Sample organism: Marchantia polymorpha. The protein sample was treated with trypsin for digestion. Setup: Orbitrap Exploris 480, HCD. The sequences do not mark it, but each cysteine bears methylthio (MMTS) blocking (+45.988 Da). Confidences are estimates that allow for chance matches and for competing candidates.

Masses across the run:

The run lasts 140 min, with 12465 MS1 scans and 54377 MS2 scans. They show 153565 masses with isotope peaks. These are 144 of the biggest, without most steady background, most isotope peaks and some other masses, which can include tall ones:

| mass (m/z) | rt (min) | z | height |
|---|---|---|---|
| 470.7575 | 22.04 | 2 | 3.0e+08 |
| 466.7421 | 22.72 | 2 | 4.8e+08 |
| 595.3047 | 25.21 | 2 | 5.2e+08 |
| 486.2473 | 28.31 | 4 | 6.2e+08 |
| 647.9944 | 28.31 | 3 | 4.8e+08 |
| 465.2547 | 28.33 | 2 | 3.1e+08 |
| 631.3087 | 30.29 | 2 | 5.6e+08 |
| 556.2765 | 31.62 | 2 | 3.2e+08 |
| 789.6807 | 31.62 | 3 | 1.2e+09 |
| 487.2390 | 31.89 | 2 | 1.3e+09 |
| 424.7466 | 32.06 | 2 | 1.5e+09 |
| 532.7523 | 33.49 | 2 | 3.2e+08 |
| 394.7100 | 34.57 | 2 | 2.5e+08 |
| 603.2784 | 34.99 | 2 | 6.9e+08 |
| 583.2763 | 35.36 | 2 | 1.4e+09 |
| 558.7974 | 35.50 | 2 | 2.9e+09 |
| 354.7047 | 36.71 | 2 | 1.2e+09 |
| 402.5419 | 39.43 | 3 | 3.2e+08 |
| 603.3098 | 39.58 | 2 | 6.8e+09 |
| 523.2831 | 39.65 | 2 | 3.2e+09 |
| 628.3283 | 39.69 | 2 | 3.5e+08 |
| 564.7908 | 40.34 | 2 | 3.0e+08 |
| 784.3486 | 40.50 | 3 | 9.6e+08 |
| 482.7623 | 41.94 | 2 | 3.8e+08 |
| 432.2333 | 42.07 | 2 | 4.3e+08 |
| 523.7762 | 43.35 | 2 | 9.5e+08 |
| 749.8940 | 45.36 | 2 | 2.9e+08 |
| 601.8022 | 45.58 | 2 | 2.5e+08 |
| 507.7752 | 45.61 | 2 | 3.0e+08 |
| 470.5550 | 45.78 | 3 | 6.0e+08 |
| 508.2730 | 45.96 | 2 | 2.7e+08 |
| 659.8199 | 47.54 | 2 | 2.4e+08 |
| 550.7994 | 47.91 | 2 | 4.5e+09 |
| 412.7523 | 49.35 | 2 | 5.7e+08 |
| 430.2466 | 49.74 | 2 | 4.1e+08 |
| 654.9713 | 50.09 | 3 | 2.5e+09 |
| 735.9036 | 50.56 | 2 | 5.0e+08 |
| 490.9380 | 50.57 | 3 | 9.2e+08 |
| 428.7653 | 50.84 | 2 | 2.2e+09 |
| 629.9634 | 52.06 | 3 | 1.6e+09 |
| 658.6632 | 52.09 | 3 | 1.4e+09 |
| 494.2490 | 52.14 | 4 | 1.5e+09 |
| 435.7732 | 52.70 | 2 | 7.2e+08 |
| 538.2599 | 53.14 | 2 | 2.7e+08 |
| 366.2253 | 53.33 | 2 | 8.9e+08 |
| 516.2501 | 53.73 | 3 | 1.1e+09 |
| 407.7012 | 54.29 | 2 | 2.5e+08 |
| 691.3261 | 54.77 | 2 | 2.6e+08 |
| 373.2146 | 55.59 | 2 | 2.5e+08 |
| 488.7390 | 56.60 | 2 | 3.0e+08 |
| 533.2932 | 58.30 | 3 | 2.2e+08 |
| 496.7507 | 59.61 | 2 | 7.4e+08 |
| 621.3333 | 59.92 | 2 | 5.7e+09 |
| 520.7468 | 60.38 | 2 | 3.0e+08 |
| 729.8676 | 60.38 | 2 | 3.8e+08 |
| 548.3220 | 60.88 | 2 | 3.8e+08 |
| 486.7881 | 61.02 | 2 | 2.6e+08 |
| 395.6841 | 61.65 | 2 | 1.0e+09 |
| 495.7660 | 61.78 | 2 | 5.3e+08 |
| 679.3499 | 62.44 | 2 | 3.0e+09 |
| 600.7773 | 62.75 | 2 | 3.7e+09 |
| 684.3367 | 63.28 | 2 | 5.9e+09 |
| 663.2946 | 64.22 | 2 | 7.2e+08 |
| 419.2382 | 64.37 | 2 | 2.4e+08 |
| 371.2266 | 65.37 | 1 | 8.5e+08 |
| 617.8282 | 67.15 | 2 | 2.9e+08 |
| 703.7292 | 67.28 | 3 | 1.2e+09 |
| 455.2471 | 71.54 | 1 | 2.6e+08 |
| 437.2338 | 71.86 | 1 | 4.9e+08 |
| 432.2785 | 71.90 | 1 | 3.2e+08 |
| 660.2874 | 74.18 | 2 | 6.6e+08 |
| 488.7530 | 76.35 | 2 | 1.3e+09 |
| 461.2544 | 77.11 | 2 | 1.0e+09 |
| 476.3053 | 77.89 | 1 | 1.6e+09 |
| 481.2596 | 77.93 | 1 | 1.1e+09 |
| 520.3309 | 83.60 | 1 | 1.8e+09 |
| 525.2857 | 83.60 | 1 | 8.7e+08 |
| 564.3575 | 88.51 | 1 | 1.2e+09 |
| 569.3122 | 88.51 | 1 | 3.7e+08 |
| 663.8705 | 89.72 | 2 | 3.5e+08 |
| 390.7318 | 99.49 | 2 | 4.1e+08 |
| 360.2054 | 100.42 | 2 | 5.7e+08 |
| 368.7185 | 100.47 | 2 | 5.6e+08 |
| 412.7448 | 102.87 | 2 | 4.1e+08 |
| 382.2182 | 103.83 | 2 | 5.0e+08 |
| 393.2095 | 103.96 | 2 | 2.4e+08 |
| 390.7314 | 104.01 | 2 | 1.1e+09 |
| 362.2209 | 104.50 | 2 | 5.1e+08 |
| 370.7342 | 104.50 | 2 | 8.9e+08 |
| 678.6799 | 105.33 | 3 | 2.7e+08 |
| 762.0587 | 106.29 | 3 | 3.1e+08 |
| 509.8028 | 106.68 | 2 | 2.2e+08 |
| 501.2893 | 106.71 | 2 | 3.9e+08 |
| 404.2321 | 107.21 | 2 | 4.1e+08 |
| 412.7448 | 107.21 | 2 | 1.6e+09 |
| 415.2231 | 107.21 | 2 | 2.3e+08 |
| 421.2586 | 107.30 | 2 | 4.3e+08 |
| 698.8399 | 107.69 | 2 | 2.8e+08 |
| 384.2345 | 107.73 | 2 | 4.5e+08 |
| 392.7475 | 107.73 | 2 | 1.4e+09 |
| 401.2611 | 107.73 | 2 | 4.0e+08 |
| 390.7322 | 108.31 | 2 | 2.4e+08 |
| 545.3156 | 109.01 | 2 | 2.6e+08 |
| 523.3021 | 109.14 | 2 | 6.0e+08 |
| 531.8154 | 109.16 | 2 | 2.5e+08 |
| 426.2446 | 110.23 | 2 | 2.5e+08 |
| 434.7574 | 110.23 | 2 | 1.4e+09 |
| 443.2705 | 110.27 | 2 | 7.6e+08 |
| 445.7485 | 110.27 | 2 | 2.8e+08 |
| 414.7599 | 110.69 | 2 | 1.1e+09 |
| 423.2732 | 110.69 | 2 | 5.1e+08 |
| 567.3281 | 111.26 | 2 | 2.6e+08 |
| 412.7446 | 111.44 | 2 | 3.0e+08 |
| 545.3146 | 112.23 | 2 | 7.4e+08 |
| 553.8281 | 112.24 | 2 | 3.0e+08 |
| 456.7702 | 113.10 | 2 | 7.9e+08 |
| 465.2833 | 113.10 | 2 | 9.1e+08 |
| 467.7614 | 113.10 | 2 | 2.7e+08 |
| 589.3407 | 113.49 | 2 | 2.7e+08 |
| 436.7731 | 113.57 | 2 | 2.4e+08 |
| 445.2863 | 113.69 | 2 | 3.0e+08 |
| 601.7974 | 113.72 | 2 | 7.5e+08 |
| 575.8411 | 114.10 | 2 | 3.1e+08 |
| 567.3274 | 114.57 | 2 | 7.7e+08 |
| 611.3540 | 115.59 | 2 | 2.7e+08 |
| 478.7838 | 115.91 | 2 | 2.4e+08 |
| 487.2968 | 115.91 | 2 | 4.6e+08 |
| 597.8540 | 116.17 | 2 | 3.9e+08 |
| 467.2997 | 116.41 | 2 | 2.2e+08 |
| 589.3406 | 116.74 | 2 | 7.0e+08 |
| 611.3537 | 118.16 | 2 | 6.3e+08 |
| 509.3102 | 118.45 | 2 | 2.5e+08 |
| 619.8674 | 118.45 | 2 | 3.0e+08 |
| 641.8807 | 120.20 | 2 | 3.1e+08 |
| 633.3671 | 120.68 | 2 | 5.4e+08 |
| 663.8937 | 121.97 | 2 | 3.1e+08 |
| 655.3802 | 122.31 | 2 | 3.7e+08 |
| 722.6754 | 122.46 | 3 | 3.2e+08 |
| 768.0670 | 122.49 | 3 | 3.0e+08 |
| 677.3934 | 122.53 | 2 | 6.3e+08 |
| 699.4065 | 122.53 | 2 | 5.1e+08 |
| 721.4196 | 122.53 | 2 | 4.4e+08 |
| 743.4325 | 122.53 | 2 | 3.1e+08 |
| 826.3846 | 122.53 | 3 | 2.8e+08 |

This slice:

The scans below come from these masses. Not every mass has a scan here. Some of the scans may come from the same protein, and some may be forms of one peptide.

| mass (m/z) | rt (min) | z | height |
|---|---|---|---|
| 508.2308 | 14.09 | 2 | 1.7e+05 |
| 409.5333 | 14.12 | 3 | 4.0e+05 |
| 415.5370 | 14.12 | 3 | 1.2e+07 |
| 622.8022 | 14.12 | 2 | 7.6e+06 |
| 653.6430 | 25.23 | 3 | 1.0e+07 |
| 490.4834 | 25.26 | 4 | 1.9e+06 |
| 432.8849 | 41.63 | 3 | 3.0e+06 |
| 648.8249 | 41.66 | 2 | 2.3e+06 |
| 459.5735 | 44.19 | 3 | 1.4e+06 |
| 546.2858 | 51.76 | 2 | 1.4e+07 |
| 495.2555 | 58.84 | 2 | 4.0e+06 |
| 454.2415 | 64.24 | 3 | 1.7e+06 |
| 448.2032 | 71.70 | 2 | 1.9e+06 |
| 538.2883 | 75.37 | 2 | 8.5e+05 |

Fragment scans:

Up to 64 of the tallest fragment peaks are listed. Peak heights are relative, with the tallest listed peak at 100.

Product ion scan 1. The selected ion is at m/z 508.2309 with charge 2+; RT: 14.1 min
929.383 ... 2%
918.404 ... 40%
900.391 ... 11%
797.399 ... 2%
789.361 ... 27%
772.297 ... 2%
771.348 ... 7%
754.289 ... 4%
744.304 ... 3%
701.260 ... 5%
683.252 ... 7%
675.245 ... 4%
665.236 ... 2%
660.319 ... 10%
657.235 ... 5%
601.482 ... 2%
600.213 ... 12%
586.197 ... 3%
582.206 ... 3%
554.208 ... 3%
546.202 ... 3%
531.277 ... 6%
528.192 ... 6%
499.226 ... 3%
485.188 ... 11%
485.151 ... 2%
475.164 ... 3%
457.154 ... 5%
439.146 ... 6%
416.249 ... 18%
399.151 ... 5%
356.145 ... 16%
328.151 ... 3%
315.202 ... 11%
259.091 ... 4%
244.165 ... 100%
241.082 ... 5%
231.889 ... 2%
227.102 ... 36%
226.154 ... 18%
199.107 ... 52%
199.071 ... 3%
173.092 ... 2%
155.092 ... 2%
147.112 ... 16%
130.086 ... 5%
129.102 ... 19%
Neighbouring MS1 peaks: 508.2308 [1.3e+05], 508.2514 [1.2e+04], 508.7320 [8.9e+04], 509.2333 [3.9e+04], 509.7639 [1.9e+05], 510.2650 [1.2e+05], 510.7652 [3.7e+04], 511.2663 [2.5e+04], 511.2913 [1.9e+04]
Assignment: PEEEDTAPK (confidence 99%)
Fragment annotation: 129.102 -> y1-H2O, 130.086 -> y1-NH3, 147.112 -> y1, 173.092 -> int TA, 199.107 -> a2, 226.154 -> y2-H2O, 227.102 -> b2, 241.082 -> int EE-H2O, 244.165 -> y2, 259.091 -> int EE, 315.202 -> y3, 328.151 -> a3, 356.145 -> b3, 416.249 -> y4, 475.164 -> int EEDT, 485.188 -> b4, 499.226 -> precursor-H2O^2, 531.277 -> y5, 582.206 -> b5-H2O, 600.213 -> b5, 660.319 -> y6, 683.252 -> b6-H2O, 701.260 -> b6, 744.304 -> a7, 754.289 -> b7-H2O, 771.348 -> y7-H2O, 772.297 -> b7, 789.361 -> y7, 900.391 -> y8-H2O, 918.404 -> y8

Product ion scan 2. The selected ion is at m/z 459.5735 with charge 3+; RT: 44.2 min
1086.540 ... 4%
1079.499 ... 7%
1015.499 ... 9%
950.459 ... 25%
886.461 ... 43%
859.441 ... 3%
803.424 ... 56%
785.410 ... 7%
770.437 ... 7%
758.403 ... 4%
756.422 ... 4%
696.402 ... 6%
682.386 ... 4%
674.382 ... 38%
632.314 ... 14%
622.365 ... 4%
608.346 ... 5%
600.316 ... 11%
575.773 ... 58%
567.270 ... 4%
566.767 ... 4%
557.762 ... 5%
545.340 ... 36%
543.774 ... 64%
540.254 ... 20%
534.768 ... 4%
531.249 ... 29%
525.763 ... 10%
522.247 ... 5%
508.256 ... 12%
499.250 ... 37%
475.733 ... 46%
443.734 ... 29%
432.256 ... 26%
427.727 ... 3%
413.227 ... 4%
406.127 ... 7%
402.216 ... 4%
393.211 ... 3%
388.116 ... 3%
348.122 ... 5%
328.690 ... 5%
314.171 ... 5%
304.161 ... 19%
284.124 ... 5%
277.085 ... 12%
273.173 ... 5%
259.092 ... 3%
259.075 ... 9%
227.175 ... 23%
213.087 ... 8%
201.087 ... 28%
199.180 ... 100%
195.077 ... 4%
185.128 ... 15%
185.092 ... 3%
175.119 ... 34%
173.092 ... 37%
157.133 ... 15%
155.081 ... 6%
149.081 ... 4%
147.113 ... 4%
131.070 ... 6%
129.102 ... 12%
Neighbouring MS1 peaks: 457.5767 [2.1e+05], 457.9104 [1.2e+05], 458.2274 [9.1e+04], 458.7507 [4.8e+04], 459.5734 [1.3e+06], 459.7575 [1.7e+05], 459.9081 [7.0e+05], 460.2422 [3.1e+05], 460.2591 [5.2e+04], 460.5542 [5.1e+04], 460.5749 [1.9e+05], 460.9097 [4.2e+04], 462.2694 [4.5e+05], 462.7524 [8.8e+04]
Assignment: LLAEM[+15.9949]EELKER (confidence 99%)
Fragment annotation: 157.133 -> int LA-CO, 173.092 -> int AE-CO, 175.119 -> y1, 185.128 -> int LA, 199.180 -> a2, 201.087 -> int AE, 227.175 -> b2, 259.075 -> int EM[+15.9949]-H2O, 259.092 -> int EE, 273.173 -> y4^2, 277.085 -> int EM[+15.9949], 304.161 -> y2, 314.171 -> int LAE, 328.690 -> y5-H2O^2, 348.122 -> int AEM[+15.9949], 388.116 -> int EM[+15.9949]E-H2O, 393.211 -> y6-H2O^2, 402.216 -> y6^2, 406.127 -> int EM[+15.9949]E, 432.256 -> y3, 443.734 -> y7-CH4SO^2, 475.733 -> y7^2, 508.256 -> y8-CH4SO^2, 531.249 -> y8-H2O^2, 540.254 -> y8^2, 543.774 -> y9-CH4SO^2, 545.340 -> y4, 566.767 -> y9-H2O^2, 567.270 -> y9-H2O^2 M+1, 575.773 -> y9^2, 600.316 -> y10-CH4SO^2, 632.314 -> y10^2, 674.382 -> y5, 785.410 -> y6-H2O, 803.424 -> y6, 886.461 -> y7-CH4SO, 950.459 -> y7, 1015.499 -> y8-CH4SO, 1079.499 -> y8, 1086.540 -> y9-CH4SO

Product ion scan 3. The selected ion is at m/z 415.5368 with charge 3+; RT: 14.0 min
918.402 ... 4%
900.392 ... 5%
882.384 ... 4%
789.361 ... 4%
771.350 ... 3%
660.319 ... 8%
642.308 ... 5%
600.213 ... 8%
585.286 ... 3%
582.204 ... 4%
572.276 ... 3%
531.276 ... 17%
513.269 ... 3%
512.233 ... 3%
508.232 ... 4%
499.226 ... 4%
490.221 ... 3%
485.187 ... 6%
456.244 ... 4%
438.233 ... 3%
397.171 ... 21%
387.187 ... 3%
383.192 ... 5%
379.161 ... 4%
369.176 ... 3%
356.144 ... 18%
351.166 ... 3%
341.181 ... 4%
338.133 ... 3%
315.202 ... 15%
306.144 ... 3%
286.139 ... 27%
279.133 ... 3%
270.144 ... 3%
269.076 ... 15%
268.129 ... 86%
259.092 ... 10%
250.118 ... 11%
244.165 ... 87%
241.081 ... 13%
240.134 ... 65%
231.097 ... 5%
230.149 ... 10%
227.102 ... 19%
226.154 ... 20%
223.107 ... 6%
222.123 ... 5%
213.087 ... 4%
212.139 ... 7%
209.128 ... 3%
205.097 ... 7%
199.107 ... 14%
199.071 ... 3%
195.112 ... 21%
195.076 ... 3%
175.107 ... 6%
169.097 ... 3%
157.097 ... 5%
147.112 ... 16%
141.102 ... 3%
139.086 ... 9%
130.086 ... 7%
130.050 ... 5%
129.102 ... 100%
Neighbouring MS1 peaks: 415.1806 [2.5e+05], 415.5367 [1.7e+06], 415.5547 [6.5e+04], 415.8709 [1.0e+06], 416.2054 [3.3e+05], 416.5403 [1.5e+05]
Against scan 1, this peptide measures about 229.14 Da heavier. Recurring here: scan 1's y1, y2, y3, y5, y6, y7 and y8. Shifted by that mass: scan 1's b2 to 456.244 (b4 here), b3 to 585.286 (b5 here).
Assignment: TKPEEEDTAPK (confidence 99%)
Fragment annotation: 129.102 -> y1-H2O, 130.086 -> y1-NH3, 147.112 -> y1, 212.139 -> b2-H2O, 226.154 -> y2-H2O, 230.149 -> b2, 244.165 -> y2, 270.144 -> int TAP, 315.202 -> y3, 338.133 -> int PEE-H2O, 356.144 -> int PEE, 438.233 -> b4-H2O, 456.244 -> b4, 485.187 -> int PEEE, 499.226 -> y9-H2O^2, 508.232 -> y9^2, 513.269 -> y5-H2O, 531.276 -> y5, 572.276 -> y10^2, 585.286 -> b5, 600.213 -> int PEEED, 642.308 -> y6-H2O, 660.319 -> y6, 771.350 -> y7-H2O, 789.361 -> y7, 900.392 -> y8-H2O, 918.402 -> y8

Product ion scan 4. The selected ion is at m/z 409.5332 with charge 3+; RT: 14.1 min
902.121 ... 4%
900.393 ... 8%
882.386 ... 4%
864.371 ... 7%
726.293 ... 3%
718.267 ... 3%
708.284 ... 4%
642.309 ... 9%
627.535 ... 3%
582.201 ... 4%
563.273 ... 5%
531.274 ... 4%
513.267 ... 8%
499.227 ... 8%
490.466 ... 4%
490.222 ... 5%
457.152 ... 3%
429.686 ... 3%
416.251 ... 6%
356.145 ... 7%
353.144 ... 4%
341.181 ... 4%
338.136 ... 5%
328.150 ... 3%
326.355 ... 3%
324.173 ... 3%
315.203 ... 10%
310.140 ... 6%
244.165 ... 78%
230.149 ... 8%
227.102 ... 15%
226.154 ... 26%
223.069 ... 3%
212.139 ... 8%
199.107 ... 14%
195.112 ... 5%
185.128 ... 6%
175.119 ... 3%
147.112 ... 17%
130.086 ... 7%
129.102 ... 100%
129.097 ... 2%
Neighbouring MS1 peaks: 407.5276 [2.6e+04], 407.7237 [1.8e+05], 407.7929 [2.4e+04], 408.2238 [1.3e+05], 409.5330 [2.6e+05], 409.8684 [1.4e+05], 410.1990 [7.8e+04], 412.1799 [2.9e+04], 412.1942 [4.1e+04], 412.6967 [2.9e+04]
Assignment: TKPEEE[-18.0106]DTAPK (confidence 40%); or TKPE[-18.0106]EEDTAPK (confidence 20%); or TKPEE[-18.0106]EDTAPK (confidence 20%); or TKPEEED[-18.0106]TAPK (confidence 10%)
Fragment annotation, assuming the first: 129.102 -> y1-H2O, 130.086 -> y1-NH3, 147.112 -> y1, 199.107 -> int PE-CO, 212.139 -> b2-H2O, 226.154 -> y2-H2O, 227.102 -> int PE, 230.149 -> b2, 244.165 -> y2, 315.203 -> y3, 338.136 -> int PEE-H2O, 356.145 -> int PEE, 416.251 -> y4, 457.152 -> int EE[-18.0106]DT, 490.222 -> y9-H2O^2, 499.227 -> y9^2, 513.267 -> y5-H2O, 531.274 -> y5, 563.273 -> y10^2, 582.201 -> int PEEE[-18.0106]D, 642.309 -> y6, 882.386 -> y8-H2O, 900.393 -> y8

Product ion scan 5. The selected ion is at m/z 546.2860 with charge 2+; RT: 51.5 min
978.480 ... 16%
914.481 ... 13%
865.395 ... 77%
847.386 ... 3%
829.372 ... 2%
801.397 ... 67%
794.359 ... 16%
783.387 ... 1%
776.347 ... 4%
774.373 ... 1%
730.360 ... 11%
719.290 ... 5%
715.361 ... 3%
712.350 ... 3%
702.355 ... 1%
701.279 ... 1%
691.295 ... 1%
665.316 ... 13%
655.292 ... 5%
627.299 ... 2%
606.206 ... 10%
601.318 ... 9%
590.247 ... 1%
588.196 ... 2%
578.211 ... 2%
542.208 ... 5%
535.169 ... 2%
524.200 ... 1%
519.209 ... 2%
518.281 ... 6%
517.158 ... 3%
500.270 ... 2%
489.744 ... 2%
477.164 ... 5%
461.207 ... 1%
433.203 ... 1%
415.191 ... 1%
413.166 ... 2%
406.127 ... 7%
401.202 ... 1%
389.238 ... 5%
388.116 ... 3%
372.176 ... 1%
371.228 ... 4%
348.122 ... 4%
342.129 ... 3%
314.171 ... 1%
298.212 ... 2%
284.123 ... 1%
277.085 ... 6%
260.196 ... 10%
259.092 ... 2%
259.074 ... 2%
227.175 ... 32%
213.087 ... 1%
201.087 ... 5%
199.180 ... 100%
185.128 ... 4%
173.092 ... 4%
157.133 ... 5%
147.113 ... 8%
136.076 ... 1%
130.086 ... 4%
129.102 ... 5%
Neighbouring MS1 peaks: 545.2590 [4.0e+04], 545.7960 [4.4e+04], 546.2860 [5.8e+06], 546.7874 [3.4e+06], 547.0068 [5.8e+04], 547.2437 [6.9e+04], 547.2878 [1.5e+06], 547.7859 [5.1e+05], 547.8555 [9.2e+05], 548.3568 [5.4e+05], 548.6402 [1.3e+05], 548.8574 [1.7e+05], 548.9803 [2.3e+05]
Relative to scan 2, the neutral mass is about 285.14 Da lighter. The peaks in common include scan 2's b2. Shifted by that mass: that scan's y3 to 147.113 (y1 here), y4 to 260.196 (y2 here), y5 to 389.238 (y3 here), y6 to 518.281 (y4 here), y7 to 665.316 (y5 here).
Assignment: LLAEM[+15.9949]EELK (confidence 99%)
Fragment annotation: 129.102 -> y1-H2O, 130.086 -> y1-NH3, 147.113 -> y1, 157.133 -> int LA-CO, 173.092 -> int AE-CO, 185.128 -> int LA, 199.180 -> a2, 201.087 -> int AE, 227.175 -> b2, 259.074 -> int EM[+15.9949]-H2O, 259.092 -> int EE, 260.196 -> y2, 277.085 -> int EM[+15.9949], 298.212 -> b3, 314.171 -> int LAE, 348.122 -> int AEM[+15.9949], 371.228 -> y3-H2O, 372.176 -> int EEL, 388.116 -> int EM[+15.9949]E-H2O, 389.238 -> y3, 401.202 -> y7-CH4SO^2, 406.127 -> int EM[+15.9949]E, 433.203 -> y7^2, 461.207 -> int LAEM[+15.9949], 477.164 -> int AEM[+15.9949]E, 489.744 -> y8^2, 500.270 -> y4-H2O, 518.281 -> y4, 519.209 -> int M[+15.9949]EEL, 535.169 -> int EM[+15.9949]EE, 601.318 -> y5-CH4SO, 665.316 -> y5, 730.360 -> y6-CH4SO, 776.347 -> y6-H2O, 794.359 -> y6, 801.397 -> y7-CH4SO, 847.386 -> y7-H2O, 865.395 -> y7, 914.481 -> y8-CH4SO, 978.480 -> y8

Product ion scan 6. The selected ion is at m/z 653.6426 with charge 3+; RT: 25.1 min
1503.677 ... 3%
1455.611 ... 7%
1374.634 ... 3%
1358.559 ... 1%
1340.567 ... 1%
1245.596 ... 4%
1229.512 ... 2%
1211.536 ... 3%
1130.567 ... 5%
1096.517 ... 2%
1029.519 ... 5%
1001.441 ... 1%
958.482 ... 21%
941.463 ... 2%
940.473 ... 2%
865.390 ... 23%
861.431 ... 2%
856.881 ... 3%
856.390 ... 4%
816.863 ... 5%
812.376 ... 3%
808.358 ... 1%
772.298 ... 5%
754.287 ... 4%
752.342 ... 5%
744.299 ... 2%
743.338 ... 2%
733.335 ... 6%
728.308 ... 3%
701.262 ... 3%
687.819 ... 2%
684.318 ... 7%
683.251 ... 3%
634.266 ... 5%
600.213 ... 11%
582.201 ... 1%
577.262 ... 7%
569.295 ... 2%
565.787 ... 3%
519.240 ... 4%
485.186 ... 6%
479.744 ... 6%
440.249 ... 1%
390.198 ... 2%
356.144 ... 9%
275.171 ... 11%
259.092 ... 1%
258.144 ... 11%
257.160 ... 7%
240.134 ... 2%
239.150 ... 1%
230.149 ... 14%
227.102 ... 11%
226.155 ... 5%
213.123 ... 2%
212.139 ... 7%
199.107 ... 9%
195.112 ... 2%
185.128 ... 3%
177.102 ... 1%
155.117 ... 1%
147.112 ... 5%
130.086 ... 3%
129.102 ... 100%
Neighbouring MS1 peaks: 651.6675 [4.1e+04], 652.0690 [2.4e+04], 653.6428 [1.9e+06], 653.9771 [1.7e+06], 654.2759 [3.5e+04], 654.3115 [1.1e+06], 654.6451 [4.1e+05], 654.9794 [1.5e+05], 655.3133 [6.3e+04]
Compared with scan 3, the neutral mass is about 714.32 Da heavier. Recurring here: scan 3's b2 and y1. Shifted by that mass: scan 3's y2 to 958.482 (y8 here), y3 to 1029.519 (y9 here), y5 to 1245.596 (y11 here), y6 to 1374.634 (y12 here), y7 to 1503.677 (y13 here).
Assignment: TKPEEEDTAPKVDEDQK (confidence 99%)
Fragment annotation: 129.102 -> y1-H2O, 130.086 -> y1-NH3, 147.112 -> y1, 199.107 -> int PE-CO, 212.139 -> b2-H2O, 213.123 -> b2-NH3, 226.155 -> int KP, 227.102 -> int PE, 230.149 -> b2, 257.160 -> y2-H2O, 258.144 -> y2-NH3, 259.092 -> int EE, 275.171 -> y2, 356.144 -> int PEE, 390.198 -> y3, 440.249 -> int PKVD, 479.744 -> y8^2, 485.186 -> int PEEE, 519.240 -> y4, 565.787 -> y10^2, 569.295 -> int PKVDE, 577.262 -> y15^3, 600.213 -> int PEEED, 634.266 -> y5, 684.318 -> int PKVDED, 687.819 -> y12^2, 701.262 -> int PEEEDT, 733.335 -> y6, 743.338 -> y13-H2O^2, 752.342 -> y13^2, 808.358 -> y14-NH3^2, 816.863 -> y14^2, 856.390 -> y15-H2O^2, 856.881 -> y15-NH3^2, 861.431 -> y7, 865.390 -> y15^2, 940.473 -> y8-H2O, 941.463 -> y8-NH3, 958.482 -> y8, 1001.441 -> b9, 1029.519 -> y9, 1130.567 -> y10, 1245.596 -> y11, 1374.634 -> y12, 1503.677 -> y13

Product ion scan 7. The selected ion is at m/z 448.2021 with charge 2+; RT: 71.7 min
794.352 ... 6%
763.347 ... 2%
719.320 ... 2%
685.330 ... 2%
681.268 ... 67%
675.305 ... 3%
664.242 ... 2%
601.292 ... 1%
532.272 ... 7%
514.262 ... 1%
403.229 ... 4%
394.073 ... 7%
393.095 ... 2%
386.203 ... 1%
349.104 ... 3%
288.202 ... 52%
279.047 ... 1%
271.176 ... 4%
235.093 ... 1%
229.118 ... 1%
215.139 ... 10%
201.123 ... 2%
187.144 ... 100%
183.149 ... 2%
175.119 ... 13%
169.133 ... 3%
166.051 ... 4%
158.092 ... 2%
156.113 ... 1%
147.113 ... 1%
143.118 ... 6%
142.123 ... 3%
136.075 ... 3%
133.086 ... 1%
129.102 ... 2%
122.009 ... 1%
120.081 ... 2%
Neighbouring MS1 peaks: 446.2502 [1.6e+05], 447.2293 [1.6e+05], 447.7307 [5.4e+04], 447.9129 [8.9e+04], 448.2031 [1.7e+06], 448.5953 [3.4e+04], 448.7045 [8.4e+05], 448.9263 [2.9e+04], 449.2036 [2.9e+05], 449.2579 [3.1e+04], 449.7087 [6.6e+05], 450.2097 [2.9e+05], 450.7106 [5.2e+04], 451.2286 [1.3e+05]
Assignment: TLCEDLR (confidence 99%)
Fragment annotation: 158.092 -> y1-NH3, 175.119 -> y1, 187.144 -> a2, 201.123 -> int DL-CO, 215.139 -> b2, 229.118 -> int DL, 271.176 -> y2-NH3, 279.047 -> int CE, 288.202 -> y2, 386.203 -> y3-NH3, 394.073 -> int CED, 403.229 -> y3, 514.262 -> y4-H2O, 532.272 -> y4, 664.242 -> y5-NH3, 681.268 -> y5, 794.352 -> y6

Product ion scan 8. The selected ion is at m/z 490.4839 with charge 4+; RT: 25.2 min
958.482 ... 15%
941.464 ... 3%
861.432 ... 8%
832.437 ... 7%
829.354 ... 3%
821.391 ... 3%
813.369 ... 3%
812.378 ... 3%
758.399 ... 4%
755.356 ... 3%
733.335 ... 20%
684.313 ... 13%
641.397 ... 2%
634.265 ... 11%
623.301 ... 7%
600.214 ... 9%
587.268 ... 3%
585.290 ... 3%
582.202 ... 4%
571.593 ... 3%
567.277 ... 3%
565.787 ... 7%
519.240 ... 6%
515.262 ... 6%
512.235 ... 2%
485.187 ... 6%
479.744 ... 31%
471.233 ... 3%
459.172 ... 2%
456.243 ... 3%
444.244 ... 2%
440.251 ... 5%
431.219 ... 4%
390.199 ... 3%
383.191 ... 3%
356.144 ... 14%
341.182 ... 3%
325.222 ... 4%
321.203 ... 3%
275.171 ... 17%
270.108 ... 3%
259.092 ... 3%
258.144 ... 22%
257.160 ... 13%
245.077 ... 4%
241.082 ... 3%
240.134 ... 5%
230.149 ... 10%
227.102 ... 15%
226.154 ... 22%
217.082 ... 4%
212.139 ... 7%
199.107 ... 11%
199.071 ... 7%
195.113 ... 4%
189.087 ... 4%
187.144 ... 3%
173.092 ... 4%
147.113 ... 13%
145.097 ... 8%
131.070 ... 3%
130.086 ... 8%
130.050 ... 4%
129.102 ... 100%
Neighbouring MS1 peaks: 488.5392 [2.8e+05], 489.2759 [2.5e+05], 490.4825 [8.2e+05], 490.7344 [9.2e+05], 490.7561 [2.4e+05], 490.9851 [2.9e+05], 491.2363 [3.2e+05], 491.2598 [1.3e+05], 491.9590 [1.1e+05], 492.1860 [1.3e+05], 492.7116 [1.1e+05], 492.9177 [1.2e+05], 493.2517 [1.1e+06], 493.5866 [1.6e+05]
Same neutral mass as scan 6, at another charge and at about the same time. The peaks in common include scan 6's y3, y4, y5, y6, y7, y8, y8^2 and y10^2.
Assignment: TKPEEEDTAPKVDEDQK (confidence 99%)
Fragment annotation: 129.102 -> y1-H2O, 130.086 -> y1-NH3, 147.113 -> y1, 212.139 -> b2-H2O, 230.149 -> b2, 257.160 -> y2-H2O, 258.144 -> y2-NH3, 275.171 -> y2, 325.222 -> int PKV, 356.144 -> int PEE, 390.199 -> y3, 431.219 -> y7^2, 440.251 -> int PKVD, 456.243 -> b4, 459.172 -> int VDED, 471.233 -> y8-NH3^2, 479.744 -> y8^2, 485.187 -> int PEEE, 515.262 -> y9^2, 519.240 -> y4, 565.787 -> y10^2, 567.277 -> b5-H2O, 585.290 -> b5, 600.214 -> int PEEED, 623.301 -> y11^2, 634.265 -> y5, 733.335 -> y6, 829.354 -> b7, 861.432 -> y7, 941.464 -> y8-NH3, 958.482 -> y8

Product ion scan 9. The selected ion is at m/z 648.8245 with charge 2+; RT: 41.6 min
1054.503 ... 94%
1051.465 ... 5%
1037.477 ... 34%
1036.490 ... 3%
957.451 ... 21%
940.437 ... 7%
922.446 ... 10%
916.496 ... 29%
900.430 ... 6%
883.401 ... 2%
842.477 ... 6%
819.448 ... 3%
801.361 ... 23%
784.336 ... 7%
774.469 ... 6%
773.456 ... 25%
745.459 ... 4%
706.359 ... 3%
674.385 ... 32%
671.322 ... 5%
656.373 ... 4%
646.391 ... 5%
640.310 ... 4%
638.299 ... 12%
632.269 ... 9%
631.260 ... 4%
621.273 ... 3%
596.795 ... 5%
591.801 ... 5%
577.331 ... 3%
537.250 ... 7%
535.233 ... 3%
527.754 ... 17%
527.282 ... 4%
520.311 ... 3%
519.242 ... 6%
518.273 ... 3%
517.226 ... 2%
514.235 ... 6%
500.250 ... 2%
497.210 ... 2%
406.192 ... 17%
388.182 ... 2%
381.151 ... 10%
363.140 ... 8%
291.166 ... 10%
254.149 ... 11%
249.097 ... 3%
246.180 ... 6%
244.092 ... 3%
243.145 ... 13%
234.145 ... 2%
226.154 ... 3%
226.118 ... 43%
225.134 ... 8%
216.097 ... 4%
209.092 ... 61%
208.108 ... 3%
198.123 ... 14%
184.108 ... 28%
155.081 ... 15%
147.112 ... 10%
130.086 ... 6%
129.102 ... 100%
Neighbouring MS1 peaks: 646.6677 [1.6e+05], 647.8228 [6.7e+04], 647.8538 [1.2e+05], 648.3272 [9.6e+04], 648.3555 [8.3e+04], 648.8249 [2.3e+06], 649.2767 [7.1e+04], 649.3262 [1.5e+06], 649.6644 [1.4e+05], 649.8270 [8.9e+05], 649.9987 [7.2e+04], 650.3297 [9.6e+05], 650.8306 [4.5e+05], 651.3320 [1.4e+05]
Assignment: NEHPLTTEEVK (confidence 90%)
Fragment annotation: 129.102 -> y1-H2O, 130.086 -> y1-NH3, 147.112 -> y1, 216.097 -> a2, 244.092 -> b2, 246.180 -> y2, 363.140 -> b3-H2O, 381.151 -> b3, 517.226 -> b9-H2O^2, 518.273 -> y9-H2O^2, 527.282 -> y9^2, 591.801 -> y10^2, 640.310 -> precursor-NH3^2, 706.359 -> y6, 819.448 -> y7, 916.496 -> y8, 1051.465 -> b9

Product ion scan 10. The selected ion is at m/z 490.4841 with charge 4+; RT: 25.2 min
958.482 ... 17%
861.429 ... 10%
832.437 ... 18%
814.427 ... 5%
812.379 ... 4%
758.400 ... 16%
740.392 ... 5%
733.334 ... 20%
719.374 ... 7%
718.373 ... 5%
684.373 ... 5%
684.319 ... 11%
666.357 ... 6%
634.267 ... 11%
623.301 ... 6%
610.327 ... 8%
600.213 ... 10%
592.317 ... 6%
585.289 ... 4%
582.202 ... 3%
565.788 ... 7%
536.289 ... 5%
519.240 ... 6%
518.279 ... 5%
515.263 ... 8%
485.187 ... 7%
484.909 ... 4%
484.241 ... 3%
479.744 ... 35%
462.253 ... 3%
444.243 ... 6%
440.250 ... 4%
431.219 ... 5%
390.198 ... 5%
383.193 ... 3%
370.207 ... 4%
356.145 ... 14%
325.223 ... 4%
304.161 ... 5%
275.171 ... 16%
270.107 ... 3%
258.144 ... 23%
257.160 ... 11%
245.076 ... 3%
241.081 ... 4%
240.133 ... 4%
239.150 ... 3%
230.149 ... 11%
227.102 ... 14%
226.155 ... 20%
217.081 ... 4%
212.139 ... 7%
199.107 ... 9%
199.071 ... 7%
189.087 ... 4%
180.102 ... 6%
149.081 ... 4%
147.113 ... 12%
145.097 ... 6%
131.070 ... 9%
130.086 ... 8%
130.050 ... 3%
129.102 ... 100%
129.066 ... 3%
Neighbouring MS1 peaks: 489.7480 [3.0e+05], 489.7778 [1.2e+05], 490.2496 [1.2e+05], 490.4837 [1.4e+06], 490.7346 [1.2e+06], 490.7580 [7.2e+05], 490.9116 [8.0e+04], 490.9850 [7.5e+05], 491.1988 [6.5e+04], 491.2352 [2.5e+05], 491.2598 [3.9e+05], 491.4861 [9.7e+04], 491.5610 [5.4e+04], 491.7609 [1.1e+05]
Same precursor as scan 8 and at about the same time. Shared peaks include scan 8's y6, y7, y7^2, y8, y8^2, y9^2, y10^2 and y11^2.
Assignment: TKPEEEDTAPKVDEDQK (confidence 99%)
Fragment annotation: 129.102 -> y1-H2O, 130.086 -> y1-NH3, 147.113 -> y1, 212.139 -> b2-H2O, 230.149 -> b2, 257.160 -> y2-H2O, 258.144 -> y2-NH3, 275.171 -> y2, 325.223 -> int PKV, 356.145 -> int PEE, 390.198 -> y3, 431.219 -> y7^2, 440.250 -> int PKVD, 479.744 -> y8^2, 484.241 -> int KPEE, 485.187 -> int PEEE, 515.263 -> y9^2, 519.240 -> y4, 565.788 -> y10^2, 585.289 -> b5, 600.213 -> int PEEED, 623.301 -> y11^2, 634.267 -> y5, 684.319 -> int PKVDED, 733.334 -> y6, 861.429 -> y7, 958.482 -> y8

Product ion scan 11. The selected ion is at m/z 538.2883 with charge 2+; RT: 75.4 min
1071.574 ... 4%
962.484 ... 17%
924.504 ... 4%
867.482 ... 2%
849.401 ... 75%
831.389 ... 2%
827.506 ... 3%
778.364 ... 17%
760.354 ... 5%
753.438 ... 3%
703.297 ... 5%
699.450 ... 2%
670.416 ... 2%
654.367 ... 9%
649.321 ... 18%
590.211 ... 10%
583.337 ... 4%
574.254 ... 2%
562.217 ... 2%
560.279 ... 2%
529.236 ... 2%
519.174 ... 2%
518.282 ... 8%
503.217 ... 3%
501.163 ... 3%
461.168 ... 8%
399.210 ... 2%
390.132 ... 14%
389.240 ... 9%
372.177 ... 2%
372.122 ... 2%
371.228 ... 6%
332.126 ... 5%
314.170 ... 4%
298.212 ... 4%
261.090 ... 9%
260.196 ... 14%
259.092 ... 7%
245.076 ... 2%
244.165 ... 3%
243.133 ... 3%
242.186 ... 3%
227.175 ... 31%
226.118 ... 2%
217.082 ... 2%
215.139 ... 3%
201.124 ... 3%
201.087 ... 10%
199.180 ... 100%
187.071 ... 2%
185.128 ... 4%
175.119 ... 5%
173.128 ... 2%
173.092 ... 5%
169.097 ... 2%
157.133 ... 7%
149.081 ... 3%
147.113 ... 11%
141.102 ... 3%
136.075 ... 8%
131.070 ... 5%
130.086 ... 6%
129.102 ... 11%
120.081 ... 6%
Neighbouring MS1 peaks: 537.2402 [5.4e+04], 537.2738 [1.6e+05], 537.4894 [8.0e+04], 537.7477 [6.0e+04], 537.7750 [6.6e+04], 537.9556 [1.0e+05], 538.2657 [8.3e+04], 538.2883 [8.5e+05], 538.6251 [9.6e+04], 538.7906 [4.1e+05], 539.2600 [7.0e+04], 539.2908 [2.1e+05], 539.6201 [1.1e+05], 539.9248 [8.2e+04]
Compared with scan 5, this peptide measures about 16.00 Da lighter. Shared peaks include that scan's b2, b3, y1, y2, y3 and y4. Shifted by that mass: scan 5's y5 to 649.321, y6 to 778.364, y7 to 849.401, y8 to 962.484.
Assignment: LLAEMEELK (confidence 99%)
Fragment annotation: 129.102 -> y1-H2O, 130.086 -> y1-NH3, 147.113 -> y1, 157.133 -> int LA-CO, 173.092 -> int AE-CO, 185.128 -> int LA, 199.180 -> a2, 201.087 -> int AE, 215.139 -> int EL-CO, 227.175 -> b2, 242.186 -> y2-H2O, 243.133 -> int EL, 259.092 -> int EE, 260.196 -> y2, 261.090 -> int EM, 298.212 -> b3, 314.170 -> int LAE, 332.126 -> int AEM, 371.228 -> y3-H2O, 372.122 -> int EME-H2O, 372.177 -> int EEL, 389.240 -> y3, 390.132 -> int EME, 461.168 -> int AEME, 503.217 -> int MEEL, 518.282 -> y4, 519.174 -> int EMEE, 649.321 -> y5, 760.354 -> y6-H2O, 778.364 -> y6, 831.389 -> y7-H2O, 849.401 -> y7, 962.484 -> y8

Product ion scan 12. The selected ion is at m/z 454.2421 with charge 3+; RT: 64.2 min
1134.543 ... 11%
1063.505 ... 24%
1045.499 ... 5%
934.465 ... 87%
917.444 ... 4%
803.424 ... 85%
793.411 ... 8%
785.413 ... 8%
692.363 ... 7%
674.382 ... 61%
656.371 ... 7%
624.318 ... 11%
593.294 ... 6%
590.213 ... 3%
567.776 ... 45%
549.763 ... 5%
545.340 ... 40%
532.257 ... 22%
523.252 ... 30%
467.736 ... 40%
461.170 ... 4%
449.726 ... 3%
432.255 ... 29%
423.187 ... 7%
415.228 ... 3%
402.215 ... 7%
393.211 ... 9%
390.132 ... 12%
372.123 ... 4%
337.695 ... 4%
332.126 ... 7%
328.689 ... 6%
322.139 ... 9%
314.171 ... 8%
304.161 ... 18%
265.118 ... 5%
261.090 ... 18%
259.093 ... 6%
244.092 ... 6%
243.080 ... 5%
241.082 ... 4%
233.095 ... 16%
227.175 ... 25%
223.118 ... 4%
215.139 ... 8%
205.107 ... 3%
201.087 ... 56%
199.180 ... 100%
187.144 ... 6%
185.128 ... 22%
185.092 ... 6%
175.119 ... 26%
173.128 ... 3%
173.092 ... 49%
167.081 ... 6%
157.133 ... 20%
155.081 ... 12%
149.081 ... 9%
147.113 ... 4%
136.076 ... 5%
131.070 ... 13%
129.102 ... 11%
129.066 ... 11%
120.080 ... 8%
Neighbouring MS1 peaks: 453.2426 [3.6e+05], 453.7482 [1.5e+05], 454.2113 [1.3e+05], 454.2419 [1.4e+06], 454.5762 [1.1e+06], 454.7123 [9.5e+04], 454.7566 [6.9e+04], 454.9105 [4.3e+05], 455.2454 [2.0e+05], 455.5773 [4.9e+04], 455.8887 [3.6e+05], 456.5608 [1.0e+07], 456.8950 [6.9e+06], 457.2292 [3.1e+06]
Compared with scan 2, this peptide measures about 15.99 Da lighter. Recurring here: scan 2's b2, y1, y2, y3, y4, y5, y6 and y6^2. Shifted by that mass, divided by the ion's charge: that scan's y7 to 934.465, y7^2 to 467.736, y8 to 1063.505, y8^2 to 532.257, y9^2 to 567.776.
Assignment: LLAEMEELKER (confidence 99%)
Fragment annotation: 157.133 -> int LA-CO, 173.092 -> int AE-CO, 175.119 -> y1, 185.128 -> int LA, 199.180 -> a2, 201.087 -> int AE, 227.175 -> b2, 233.095 -> int EM-CO, 241.082 -> int EE-H2O, 243.080 -> int EM-H2O, 259.093 -> int EE, 261.090 -> int EM, 304.161 -> y2, 314.171 -> int LAE, 328.689 -> y5-H2O^2, 332.126 -> int AEM, 337.695 -> y5^2, 372.123 -> int EME-H2O, 390.132 -> int EME, 393.211 -> y6-H2O^2, 402.215 -> y6^2, 415.228 -> y3-NH3, 432.255 -> y3, 461.170 -> int AEME, 467.736 -> y7^2, 523.252 -> y8-H2O^2, 532.257 -> y8^2, 545.340 -> y4, 567.776 -> y9^2, 624.318 -> y10^2, 656.371 -> y5-H2O, 674.382 -> y5, 785.413 -> y6-H2O, 803.424 -> y6, 917.444 -> y7-NH3, 934.465 -> y7, 1045.499 -> y8-H2O, 1063.505 -> y8, 1134.543 -> y9

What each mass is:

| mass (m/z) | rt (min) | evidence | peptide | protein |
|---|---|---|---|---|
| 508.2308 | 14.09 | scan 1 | PEEEDTAPK | Putative rRNA methyltransferase (A0A176W1Q6) |
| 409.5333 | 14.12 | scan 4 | TKPEEE[-18.0106]DTAPK (site uncertain) | Putative rRNA methyltransferase (A0A176W1Q6) |
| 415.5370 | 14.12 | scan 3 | TKPEEEDTAPK | Putative rRNA methyltransferase (A0A176W1Q6) |
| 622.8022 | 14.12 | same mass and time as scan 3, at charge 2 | TKPEEEDTAPK | Putative rRNA methyltransferase (A0A176W1Q6) |
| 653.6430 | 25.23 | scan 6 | TKPEEEDTAPKVDEDQK | Putative rRNA methyltransferase (A0A176W1Q6) |
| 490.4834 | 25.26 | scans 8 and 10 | TKPEEEDTAPKVDEDQK | Putative rRNA methyltransferase (A0A176W1Q6) |
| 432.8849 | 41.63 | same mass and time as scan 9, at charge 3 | NEHPLTTEEVK | Putative rRNA methyltransferase (A0A176W1Q6) |
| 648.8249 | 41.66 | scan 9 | NEHPLTTEEVK | Putative rRNA methyltransferase (A0A176W1Q6) |
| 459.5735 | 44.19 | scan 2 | LLAEM[+15.9949]EELKER | Putative rRNA methyltransferase (A0A176W1Q6) |
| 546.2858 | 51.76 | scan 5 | LLAEM[+15.9949]EELK | Putative rRNA methyltransferase (A0A176W1Q6) |
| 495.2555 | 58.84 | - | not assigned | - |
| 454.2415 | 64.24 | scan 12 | LLAEMEELKER | Putative rRNA methyltransferase (A0A176W1Q6) |
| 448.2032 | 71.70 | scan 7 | TLCEDLR | Putative rRNA methyltransferase (A0A176W1Q6) |
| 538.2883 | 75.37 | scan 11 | LLAEMEELK | Putative rRNA methyltransferase (A0A176W1Q6) |

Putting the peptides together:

- Scans 1, 2, 3, 4, 5, 6, 7, 8, 9, 10, 11 and 12: 7 peptides of Putative rRNA methyltransferase (AXG93_1774s1070, A0A176W1Q6). These scans cover residues 313-330 and 361-388 of its 866 residues.